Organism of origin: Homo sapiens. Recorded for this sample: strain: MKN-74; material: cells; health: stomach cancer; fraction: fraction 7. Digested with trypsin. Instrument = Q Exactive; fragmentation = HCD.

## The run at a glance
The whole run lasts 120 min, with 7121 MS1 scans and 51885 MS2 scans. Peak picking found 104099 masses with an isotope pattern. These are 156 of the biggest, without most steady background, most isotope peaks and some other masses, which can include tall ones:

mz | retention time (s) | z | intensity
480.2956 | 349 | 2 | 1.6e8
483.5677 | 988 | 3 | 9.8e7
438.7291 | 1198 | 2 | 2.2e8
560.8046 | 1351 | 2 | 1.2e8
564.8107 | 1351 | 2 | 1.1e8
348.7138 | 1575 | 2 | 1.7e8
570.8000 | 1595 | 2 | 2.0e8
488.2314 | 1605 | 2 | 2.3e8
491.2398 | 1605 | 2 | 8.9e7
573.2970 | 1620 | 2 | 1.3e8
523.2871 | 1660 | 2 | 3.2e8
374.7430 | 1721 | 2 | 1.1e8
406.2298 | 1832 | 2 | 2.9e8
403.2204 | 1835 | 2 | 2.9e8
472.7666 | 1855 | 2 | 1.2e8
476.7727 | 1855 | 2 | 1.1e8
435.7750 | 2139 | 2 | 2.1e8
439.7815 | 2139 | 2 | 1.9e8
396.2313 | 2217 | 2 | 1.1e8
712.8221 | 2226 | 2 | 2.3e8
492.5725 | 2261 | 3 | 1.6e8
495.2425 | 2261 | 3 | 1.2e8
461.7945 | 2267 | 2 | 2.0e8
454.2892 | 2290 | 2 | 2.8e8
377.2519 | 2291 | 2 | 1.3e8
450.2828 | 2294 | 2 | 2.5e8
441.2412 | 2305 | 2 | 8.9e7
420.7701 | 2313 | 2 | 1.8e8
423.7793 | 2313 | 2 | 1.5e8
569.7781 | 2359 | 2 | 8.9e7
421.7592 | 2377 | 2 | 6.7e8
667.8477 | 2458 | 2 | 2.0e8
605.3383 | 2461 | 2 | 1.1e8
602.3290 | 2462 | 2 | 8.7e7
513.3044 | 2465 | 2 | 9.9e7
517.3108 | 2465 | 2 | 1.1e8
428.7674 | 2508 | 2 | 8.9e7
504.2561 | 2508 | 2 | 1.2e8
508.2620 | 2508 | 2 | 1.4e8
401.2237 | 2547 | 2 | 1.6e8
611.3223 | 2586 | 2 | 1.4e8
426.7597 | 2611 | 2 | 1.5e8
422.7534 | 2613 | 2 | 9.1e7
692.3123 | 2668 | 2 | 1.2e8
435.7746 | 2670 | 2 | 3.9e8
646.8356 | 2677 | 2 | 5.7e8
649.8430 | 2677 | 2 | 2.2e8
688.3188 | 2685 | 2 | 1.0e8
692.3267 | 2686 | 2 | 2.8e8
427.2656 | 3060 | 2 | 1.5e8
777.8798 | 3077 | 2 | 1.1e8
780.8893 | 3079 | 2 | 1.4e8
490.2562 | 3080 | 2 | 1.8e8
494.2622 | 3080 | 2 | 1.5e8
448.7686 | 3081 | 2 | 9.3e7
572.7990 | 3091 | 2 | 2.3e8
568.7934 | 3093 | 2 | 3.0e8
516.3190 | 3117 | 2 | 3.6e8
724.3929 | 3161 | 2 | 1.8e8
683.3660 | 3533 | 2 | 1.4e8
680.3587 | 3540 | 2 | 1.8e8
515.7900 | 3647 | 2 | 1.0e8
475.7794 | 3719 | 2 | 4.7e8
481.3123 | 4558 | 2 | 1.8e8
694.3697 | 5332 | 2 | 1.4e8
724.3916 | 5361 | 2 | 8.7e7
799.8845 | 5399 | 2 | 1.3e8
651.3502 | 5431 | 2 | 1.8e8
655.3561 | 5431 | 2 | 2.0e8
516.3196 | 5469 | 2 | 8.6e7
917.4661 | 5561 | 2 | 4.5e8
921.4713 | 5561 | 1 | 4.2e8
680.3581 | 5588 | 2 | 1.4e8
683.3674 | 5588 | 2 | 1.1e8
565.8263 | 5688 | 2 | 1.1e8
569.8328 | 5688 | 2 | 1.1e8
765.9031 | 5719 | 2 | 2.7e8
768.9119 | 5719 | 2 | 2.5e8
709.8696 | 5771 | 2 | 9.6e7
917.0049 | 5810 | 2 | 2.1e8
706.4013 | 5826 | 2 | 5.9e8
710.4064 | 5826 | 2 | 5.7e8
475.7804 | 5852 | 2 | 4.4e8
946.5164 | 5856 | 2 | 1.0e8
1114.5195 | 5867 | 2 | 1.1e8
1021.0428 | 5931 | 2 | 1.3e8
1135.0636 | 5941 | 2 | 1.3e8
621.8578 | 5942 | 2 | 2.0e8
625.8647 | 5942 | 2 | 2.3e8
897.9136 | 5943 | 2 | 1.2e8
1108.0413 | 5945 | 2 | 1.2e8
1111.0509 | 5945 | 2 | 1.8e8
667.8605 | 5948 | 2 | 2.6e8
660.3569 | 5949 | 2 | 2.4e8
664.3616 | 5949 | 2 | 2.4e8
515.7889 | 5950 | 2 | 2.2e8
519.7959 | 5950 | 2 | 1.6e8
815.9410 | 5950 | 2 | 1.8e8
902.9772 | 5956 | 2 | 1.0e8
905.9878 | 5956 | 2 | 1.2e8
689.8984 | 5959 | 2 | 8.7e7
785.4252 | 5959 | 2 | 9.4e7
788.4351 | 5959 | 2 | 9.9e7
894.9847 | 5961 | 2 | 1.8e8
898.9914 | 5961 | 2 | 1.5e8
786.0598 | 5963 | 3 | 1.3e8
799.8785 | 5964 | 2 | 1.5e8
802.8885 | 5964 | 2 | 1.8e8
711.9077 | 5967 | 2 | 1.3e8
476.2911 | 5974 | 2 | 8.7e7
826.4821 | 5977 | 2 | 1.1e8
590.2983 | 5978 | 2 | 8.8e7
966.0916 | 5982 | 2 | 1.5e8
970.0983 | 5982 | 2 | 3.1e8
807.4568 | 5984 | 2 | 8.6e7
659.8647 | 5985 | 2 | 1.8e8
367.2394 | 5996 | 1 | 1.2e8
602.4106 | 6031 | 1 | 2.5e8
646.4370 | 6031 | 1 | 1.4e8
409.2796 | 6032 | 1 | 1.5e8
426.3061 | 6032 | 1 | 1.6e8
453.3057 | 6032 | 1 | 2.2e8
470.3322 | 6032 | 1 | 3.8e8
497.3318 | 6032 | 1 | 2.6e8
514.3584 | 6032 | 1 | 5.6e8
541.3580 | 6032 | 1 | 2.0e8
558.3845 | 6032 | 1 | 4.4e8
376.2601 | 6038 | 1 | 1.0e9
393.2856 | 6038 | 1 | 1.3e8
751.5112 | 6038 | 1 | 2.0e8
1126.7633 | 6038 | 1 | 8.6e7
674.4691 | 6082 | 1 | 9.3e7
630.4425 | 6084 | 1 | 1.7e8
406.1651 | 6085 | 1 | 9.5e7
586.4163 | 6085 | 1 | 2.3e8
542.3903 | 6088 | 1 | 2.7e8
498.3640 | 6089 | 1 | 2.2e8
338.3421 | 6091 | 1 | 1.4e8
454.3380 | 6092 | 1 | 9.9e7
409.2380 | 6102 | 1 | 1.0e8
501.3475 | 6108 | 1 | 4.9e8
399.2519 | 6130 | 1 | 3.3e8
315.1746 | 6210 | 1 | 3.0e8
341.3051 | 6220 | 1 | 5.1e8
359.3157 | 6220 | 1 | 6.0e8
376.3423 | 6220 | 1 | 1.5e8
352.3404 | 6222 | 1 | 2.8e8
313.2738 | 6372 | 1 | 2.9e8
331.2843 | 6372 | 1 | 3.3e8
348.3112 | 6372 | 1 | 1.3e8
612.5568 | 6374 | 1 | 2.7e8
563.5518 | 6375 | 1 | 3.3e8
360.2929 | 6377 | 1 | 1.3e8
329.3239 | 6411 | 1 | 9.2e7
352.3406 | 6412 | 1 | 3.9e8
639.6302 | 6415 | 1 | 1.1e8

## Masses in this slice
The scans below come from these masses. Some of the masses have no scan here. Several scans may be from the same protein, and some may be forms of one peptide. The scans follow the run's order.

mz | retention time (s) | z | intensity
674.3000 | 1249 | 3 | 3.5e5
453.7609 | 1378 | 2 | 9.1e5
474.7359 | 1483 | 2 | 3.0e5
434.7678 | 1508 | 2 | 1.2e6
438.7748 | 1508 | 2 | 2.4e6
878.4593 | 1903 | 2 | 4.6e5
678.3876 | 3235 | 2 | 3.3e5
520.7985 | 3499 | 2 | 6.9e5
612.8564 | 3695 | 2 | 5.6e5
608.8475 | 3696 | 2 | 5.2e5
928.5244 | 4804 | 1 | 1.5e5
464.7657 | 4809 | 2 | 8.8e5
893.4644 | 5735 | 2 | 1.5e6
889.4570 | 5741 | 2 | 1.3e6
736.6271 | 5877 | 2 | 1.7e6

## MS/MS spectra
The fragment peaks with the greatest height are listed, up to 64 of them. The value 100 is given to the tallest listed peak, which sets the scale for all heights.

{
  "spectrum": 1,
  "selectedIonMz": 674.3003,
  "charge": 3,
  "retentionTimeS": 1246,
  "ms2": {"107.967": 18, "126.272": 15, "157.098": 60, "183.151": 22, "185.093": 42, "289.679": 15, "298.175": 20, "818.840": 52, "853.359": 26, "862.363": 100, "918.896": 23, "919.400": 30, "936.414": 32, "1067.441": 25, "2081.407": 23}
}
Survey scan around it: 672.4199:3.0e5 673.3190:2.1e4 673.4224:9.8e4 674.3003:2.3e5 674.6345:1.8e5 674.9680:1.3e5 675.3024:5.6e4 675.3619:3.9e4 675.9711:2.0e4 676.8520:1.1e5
Proposed peptides:
- SPISSGSGGSHMSGTSSSSGMK[+8.0142] 60%
- something else 40%
From: Mediator of RNA polymerase II transcription subunit 1 (MED1, Q15648), if the peptide is right
Annotated peaks: a2 (157.098), b2 (185.093), b3 (298.175), y18^2 (818.840), y19-H2O^2 (853.359), y19^2 (862.363), y20^2 (918.896), y10-NH3 (919.400), y10 (936.414)

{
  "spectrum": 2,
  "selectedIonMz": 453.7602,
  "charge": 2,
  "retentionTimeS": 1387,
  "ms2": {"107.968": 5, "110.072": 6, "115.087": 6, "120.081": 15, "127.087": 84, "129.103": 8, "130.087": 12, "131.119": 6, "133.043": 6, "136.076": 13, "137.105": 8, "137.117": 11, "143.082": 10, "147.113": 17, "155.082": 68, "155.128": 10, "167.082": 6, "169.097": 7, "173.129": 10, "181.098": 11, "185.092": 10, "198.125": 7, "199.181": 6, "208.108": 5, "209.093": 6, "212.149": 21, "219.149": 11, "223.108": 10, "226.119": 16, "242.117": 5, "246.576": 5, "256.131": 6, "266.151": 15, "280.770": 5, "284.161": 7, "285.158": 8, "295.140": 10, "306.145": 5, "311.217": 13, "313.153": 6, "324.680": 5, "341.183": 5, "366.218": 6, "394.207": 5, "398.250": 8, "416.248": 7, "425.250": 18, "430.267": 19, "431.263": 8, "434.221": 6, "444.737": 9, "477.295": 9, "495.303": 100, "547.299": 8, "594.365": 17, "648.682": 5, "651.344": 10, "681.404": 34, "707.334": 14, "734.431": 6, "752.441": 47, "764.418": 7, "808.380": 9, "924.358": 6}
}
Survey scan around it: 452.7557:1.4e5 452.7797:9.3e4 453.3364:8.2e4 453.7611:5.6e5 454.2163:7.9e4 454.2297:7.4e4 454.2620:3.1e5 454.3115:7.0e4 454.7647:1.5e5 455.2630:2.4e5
Proposed peptides:
- GPASVPSVGK[+8.0142] 99%
From: Treacle protein (TCOF1, Q13428)
Annotated peaks: a2 (127.087), y1-H2O (137.117), b2 (155.082), y1 (155.128), int(PS-H2O) (167.082), int(PA) (169.097), int(PS) (185.092), a3 (198.125), b3-H2O (208.108), y2 (212.149), b3 (226.119), int(PAS) (256.131), int(SVP-H2O) (266.151), int(SVP) (284.161), a4 (285.158), b4-H2O (295.140), y3 (311.217), b4 (313.153), int(PSVG) (341.183), b5-H2O (394.207), y4 (398.250), y9-H2O^2 (416.248), y9^2 (425.250), y5-H2O (477.295), y5 (495.303), y7 (681.404), y8-H2O (734.431), y8 (752.441)

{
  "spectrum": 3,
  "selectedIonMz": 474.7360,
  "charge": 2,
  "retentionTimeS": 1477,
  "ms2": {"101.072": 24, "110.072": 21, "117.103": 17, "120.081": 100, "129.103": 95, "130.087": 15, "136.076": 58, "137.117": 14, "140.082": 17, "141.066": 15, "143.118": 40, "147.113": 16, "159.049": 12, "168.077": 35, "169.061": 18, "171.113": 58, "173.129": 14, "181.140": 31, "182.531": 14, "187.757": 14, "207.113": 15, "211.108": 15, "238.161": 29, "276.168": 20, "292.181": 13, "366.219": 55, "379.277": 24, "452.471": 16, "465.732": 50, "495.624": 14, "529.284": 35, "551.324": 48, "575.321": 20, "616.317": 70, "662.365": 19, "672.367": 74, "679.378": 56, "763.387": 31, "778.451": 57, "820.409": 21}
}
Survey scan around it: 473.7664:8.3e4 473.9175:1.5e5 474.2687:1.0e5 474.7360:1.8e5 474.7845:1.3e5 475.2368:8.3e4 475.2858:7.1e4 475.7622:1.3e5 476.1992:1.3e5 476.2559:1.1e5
Proposed peptides:
- QGFSYQGR[+6.0201] 99%
From: 28S rRNA (cytosine-C(5))-methyltransferase (NSUN5, Q96P11)
Annotated peaks: a1 (101.072), immonium F (120.081), immonium Y (136.076), b2-H2O (168.077), b2-NH3 (169.061), y1 (181.140), y2 (238.161), y3 (366.219), precursor-H2O^2 (465.732), y4 (529.284), y5 (616.317), y6 (763.387), y7 (820.409)

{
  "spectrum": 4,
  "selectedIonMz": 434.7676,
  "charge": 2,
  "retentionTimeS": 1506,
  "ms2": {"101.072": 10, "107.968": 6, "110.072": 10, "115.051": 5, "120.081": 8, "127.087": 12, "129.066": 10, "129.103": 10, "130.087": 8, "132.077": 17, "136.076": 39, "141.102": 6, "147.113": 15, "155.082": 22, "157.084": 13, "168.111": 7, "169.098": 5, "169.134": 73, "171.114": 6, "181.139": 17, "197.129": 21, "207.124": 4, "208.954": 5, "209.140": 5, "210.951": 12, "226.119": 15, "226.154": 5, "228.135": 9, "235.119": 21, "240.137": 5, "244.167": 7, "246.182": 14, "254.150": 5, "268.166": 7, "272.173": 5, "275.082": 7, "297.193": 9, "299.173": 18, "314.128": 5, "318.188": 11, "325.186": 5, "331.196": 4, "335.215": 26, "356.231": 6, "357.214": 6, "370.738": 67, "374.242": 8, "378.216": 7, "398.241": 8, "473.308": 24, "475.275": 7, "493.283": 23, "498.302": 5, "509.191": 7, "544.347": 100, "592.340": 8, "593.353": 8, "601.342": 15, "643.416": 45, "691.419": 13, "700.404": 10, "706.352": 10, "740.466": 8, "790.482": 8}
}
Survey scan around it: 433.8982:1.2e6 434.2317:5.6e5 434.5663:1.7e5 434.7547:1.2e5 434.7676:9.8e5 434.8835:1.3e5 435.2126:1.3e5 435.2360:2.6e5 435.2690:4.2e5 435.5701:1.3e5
Proposed peptides:
- AGPVAVQVK 99%
From: Treacle protein (TCOF1, Q13428)
Annotated peaks: a2 (101.072), b2 (129.066), y1-H2O (129.103), y1-NH3 (130.087), y1 (147.113), b3 (226.119), y2 (246.182), int(GPV) (254.150), int(PVA) (268.166), a4 (297.193), int(AVQ) (299.173), b4 (325.186), y3-H2O (356.231), y3-NH3 (357.214), y7^2 (370.738), y3 (374.242), b5-H2O (378.216), int(VAVQ) (398.241), y4 (473.308), y5 (544.347), y6 (643.416), y7 (740.466)

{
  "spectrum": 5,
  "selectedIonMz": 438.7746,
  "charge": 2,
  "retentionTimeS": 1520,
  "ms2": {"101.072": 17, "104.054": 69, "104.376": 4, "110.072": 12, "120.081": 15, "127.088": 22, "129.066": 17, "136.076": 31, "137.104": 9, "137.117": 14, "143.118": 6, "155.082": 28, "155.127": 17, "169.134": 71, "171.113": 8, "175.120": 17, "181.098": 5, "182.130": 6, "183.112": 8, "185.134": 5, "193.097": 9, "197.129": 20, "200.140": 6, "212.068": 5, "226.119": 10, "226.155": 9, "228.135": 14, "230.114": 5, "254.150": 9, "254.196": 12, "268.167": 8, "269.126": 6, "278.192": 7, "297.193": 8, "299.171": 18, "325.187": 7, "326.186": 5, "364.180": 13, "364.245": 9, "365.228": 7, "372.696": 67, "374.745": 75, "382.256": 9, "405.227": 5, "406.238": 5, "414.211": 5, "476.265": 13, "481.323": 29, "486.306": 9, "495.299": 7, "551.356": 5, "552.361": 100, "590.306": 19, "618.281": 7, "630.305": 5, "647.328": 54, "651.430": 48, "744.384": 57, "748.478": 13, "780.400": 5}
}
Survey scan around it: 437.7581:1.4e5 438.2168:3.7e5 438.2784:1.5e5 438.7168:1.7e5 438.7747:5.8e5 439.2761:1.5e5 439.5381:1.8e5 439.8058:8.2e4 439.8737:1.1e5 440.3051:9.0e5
Compared with scan 4, the neutral mass is about 8.01 Da heavier. The peaks in common include that scan's b2, b3 and b4. Shifted by that mass: that scan's y1 to 155.127, y2 to 254.196, y3 to 382.256, y4 to 481.323, y5 to 552.361.
Proposed peptides:
- AGPVAVQVK[+8.0142] 99%
From: Treacle protein (TCOF1, Q13428)
Annotated peaks: a2 (101.072), b2 (129.066), y1-H2O (137.117), y1 (155.127), b3 (226.119), int(GPV) (254.150), y2 (254.196), int(PVA) (268.167), a4 (297.193), int(AVQ) (299.171), b4 (325.187), y3-H2O (364.245), y3-NH3 (365.228), y7^2 (374.745), y3 (382.256), y4 (481.323), b6 (495.299), y5 (552.361), y6 (651.430), y7 (748.478)

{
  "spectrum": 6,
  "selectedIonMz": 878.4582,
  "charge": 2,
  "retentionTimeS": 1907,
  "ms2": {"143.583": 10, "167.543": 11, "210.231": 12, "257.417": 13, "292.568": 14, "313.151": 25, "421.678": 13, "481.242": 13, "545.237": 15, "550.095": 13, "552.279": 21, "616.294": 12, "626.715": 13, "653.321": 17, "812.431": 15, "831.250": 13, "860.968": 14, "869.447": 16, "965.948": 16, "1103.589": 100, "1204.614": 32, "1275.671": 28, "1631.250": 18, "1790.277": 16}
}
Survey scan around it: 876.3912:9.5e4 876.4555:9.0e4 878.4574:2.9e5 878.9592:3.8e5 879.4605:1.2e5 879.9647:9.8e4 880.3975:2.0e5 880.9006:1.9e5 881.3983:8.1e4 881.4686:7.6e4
Proposed peptides:
- SPAGPAATPAQAQAASTPR[+6.0201] 60%
- something else 40%
From: Treacle protein (TCOF1, Q13428), if the peptide is right
Annotated peaks: b4 (313.151), b6 (481.242), b7 (552.279), b8 (653.321), precursor-H2O^2 (869.447), y11 (1103.589), y12 (1204.614), y13 (1275.671)

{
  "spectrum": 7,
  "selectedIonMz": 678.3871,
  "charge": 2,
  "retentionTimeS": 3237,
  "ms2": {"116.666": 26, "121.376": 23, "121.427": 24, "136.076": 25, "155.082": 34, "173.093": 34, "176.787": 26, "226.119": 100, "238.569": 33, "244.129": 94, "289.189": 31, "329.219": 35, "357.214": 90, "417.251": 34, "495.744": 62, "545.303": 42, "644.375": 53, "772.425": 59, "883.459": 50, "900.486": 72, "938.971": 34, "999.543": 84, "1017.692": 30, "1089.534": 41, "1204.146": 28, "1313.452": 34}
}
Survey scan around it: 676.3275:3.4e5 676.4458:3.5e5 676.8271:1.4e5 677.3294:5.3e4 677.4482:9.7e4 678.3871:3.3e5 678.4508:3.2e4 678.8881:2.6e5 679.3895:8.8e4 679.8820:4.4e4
Proposed peptides:
- ATALVQQVQQAAK 99%
From: Zinc finger FYVE domain-containing protein 26 (ZFYVE26, Q68DK2)
Annotated peaks: b2-H2O (155.082), b2 (173.093), b3-H2O (226.119), b3 (244.129), y3 (289.189), a4 (329.219), b4 (357.214), y4 (417.251), y5 (545.303), y6 (644.375), y7 (772.425), y8-NH3 (883.459), y8 (900.486), y9 (999.543)

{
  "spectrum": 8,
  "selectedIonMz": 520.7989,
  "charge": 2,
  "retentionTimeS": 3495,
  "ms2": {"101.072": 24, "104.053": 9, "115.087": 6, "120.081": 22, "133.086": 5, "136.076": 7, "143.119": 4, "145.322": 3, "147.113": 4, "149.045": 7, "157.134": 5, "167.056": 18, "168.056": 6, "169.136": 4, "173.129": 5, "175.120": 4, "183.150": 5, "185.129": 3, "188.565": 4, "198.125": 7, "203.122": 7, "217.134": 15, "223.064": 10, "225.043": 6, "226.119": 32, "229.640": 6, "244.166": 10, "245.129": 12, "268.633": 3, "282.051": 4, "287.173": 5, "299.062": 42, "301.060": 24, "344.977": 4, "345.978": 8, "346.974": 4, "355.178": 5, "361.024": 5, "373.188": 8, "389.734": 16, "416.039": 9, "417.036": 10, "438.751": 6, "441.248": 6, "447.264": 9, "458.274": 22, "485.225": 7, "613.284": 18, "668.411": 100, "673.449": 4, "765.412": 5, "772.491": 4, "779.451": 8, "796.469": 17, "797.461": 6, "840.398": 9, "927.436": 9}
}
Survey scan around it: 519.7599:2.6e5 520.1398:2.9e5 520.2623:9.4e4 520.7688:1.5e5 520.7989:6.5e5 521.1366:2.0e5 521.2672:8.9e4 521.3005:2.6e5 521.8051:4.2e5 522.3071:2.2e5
Proposed peptides:
- FPQPIPVSR 99%
From: Mediator of RNA polymerase II transcription subunit 1 (MED1, Q15648)
Annotated peaks: immonium Q (101.072), immonium F (120.081), y1 (175.120), int(PQ-CO) (198.125), a2 (217.134), int(PQ) (226.119), y4^2 (229.640), b2 (245.129), b3-H2O (355.178), b3 (373.188), y7-H2O^2 (389.734), y8-NH3^2 (438.751), y4-NH3 (441.248), y8^2 (447.264), y4 (458.274), y6 (668.411), b7 (779.451), y7 (796.469)

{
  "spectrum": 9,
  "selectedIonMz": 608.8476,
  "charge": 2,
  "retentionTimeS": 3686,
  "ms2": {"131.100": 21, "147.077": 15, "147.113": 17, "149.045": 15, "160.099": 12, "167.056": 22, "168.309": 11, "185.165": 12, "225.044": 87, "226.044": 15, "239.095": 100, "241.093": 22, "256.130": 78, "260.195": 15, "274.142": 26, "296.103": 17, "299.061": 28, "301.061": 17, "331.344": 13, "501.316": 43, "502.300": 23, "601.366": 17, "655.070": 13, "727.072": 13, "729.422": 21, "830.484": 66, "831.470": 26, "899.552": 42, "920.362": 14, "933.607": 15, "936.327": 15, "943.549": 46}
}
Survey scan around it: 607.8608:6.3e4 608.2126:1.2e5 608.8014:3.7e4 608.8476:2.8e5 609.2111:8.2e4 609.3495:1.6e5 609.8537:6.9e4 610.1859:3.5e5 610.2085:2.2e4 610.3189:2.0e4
Proposed peptides:
- SSVLTQVNQLK 99%
From: Nesprin-2 (SYNE2, Q8WXH0)
Annotated peaks: a2 (147.077), y1 (147.113), b3-H2O (256.130), y2 (260.195), b3 (274.142), y4 (502.300), y5 (601.366), y6 (729.422), y7 (830.484), y8 (943.549)

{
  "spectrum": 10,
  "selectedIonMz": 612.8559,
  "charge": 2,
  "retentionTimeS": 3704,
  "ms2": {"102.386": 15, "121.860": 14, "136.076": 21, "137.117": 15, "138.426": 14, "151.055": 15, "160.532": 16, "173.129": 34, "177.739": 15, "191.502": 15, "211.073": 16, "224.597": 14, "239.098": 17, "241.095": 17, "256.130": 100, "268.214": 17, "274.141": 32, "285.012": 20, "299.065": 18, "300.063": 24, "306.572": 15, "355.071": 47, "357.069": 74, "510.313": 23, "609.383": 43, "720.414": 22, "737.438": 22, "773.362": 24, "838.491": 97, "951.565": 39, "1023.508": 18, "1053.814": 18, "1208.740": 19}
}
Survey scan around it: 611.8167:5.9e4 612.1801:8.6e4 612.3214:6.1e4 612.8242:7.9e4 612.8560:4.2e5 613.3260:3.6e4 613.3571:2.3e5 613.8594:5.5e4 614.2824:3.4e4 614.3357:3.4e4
Relative to scan 9, this peptide measures about 8.02 Da heavier. The peaks in common include that scan's b3. Moved by the same mass: scan 9's y2 to 268.214, y4 to 510.313, y5 to 609.383, y6 to 737.438, y7 to 838.491.
Proposed peptides:
- SSVLTQVNQLK[+8.0142] 99%
From: Nesprin-2 (SYNE2, Q8WXH0)
Annotated peaks: y1-H2O (137.117), b3-H2O (256.130), y2 (268.214), b3 (274.141), y4 (510.313), y5 (609.383), y6-NH3 (720.414), y6 (737.438), y7 (838.491), y8 (951.565)

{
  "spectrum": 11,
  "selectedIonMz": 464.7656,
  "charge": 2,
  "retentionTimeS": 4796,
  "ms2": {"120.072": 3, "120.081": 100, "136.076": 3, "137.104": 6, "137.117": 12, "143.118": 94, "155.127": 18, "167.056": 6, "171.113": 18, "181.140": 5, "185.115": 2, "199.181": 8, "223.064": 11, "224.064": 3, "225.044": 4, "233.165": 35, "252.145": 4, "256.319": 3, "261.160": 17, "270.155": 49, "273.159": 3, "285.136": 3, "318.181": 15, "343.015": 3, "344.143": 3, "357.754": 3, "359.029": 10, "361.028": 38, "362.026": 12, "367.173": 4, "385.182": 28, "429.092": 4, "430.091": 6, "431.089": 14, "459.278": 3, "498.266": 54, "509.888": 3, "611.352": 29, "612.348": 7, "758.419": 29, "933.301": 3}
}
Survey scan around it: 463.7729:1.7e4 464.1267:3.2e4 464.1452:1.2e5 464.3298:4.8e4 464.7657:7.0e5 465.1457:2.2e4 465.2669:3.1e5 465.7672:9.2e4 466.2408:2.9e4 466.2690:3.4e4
Proposed peptides:
- GLFIIDDK[+8.0142] 99%
From: Peroxiredoxin-1 (PRDX1, Q06830) (or a close relative)
Annotated peaks: immonium F (120.081), y1-H2O (137.117), a2 (143.118), y1 (155.127), b2 (171.113), int(LF-CO) (233.165), y2-H2O (252.145), int(LF) (261.160), y2 (270.155), b3 (318.181), int(IDD) (344.143), y3-H2O (367.173), y3 (385.182), y4 (498.266), y5 (611.352), y6 (758.419)

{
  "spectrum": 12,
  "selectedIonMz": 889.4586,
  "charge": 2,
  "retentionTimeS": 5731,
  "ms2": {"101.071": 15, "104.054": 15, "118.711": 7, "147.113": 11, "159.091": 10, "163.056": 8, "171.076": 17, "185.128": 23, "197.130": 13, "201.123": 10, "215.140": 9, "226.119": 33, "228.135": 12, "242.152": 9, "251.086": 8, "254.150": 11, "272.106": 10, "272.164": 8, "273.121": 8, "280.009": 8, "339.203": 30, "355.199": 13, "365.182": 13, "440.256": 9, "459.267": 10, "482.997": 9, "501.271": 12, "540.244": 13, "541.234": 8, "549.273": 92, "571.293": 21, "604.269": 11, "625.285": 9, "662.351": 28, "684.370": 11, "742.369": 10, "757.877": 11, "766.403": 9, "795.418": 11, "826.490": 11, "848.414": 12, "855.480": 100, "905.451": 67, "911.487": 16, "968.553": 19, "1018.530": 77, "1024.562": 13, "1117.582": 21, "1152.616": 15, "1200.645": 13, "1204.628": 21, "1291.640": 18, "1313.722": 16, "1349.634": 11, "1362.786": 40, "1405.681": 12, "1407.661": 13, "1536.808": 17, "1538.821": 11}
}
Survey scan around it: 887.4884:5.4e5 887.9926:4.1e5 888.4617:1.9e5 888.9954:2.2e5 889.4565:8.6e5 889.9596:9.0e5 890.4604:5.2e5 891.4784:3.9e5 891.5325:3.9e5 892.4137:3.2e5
Proposed peptides:
- LASTNSSVLGADLPSSMK 99%
From: Treacle protein (TCOF1, Q13428)
Annotated peaks: immonium M (104.054), y1 (147.113), b2 (185.128), int(LGA) (242.152), b3-H2O (254.150), b3 (272.164), b4-H2O (355.199), y3 (365.182), y5 (549.273), y6 (662.351), b8-H2O (742.369), y8 (848.414), y9 (905.451), y10 (1018.530), y11 (1117.582), y12 (1204.628), y13 (1291.640), y14 (1405.681)

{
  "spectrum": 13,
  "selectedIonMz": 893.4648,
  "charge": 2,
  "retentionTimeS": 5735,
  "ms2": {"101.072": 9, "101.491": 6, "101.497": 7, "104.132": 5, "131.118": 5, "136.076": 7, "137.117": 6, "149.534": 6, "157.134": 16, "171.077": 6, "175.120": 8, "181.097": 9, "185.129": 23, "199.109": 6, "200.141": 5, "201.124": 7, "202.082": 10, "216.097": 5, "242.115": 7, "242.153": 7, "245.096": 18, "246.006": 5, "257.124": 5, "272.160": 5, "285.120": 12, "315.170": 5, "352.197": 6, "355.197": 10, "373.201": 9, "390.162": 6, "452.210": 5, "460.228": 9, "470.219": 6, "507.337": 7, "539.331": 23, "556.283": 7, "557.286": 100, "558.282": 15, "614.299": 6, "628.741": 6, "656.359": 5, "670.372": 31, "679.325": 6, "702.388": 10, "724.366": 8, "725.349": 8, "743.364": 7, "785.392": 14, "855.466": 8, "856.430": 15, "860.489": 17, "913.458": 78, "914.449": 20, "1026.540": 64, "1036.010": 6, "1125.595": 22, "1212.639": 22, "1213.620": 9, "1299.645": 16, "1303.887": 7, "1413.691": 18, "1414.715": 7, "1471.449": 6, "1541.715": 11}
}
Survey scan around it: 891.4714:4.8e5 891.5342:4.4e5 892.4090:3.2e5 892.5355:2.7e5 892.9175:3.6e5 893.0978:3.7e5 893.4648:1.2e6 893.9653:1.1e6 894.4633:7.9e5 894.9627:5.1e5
Relative to scan 12, the neutral mass is about 8.01 Da heavier. Recurring here: that scan's b2 and b3. Shifted by that mass: that scan's y5 to 557.286, y6 to 670.372, y8 to 856.430, y9 to 913.458, y10 to 1026.540.
Proposed peptides:
- LASTNSSVLGADLPSSMK[+8.0142] 99%
From: Treacle protein (TCOF1, Q13428)
Annotated peaks: y1-H2O (137.117), a2 (157.134), b2 (185.129), int(NS) (202.082), int(TN) (216.097), b3 (272.160), b4-H2O (355.197), b4 (373.201), int(STNS) (390.162), y4 (460.228), b5-NH3 (470.219), b6-H2O (556.283), y5 (557.286), y6 (670.372), b8-NH3 (743.364), y7 (785.392), b9-H2O (855.466), y8 (856.430), y9 (913.458), y10 (1026.540), y11 (1125.595), y12 (1212.639), y13 (1299.645), y14 (1413.691)

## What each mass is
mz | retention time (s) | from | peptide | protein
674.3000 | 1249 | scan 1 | SPISSGSGGSHMSGTSSSSGMK[+8.0142] (uncertain) | MED1, if the peptide is right
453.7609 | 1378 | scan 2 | GPASVPSVGK[+8.0142] | TCOF1
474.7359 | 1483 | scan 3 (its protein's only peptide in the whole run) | QGFSYQGR[+6.0201] | NSUN5 (rests on one peptide)
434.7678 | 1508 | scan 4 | AGPVAVQVK | TCOF1
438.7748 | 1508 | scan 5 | AGPVAVQVK[+8.0142] | TCOF1
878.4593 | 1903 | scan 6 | SPAGPAATPAQAQAASTPR[+6.0201] (uncertain) | TCOF1, if the peptide is right
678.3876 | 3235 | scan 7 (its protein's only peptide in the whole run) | ATALVQQVQQAAK | ZFYVE26 (rests on one peptide)
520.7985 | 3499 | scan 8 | FPQPIPVSR | MED1
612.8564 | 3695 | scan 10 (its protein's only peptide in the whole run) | SSVLTQVNQLK[+8.0142] | SYNE2 (rests on one peptide)
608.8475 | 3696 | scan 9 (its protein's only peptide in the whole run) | SSVLTQVNQLK | SYNE2 (rests on one peptide)
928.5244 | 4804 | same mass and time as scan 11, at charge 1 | GLFIIDDK[+8.0142] | PRDX1 (or a close relative)
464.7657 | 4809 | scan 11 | GLFIIDDK[+8.0142] | PRDX1 (or a close relative)
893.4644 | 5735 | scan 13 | LASTNSSVLGADLPSSMK[+8.0142] | TCOF1
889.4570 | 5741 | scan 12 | LASTNSSVLGADLPSSMK | TCOF1
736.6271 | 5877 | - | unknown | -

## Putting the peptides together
- Scans 2, 4, 5, 12 and 13: 3 peptides of Treacle protein (TCOF1, Q13428). These scans cover residues 105-122, 592-600 and 843-852 of its 1488 residues. Scan 6 may belong here too.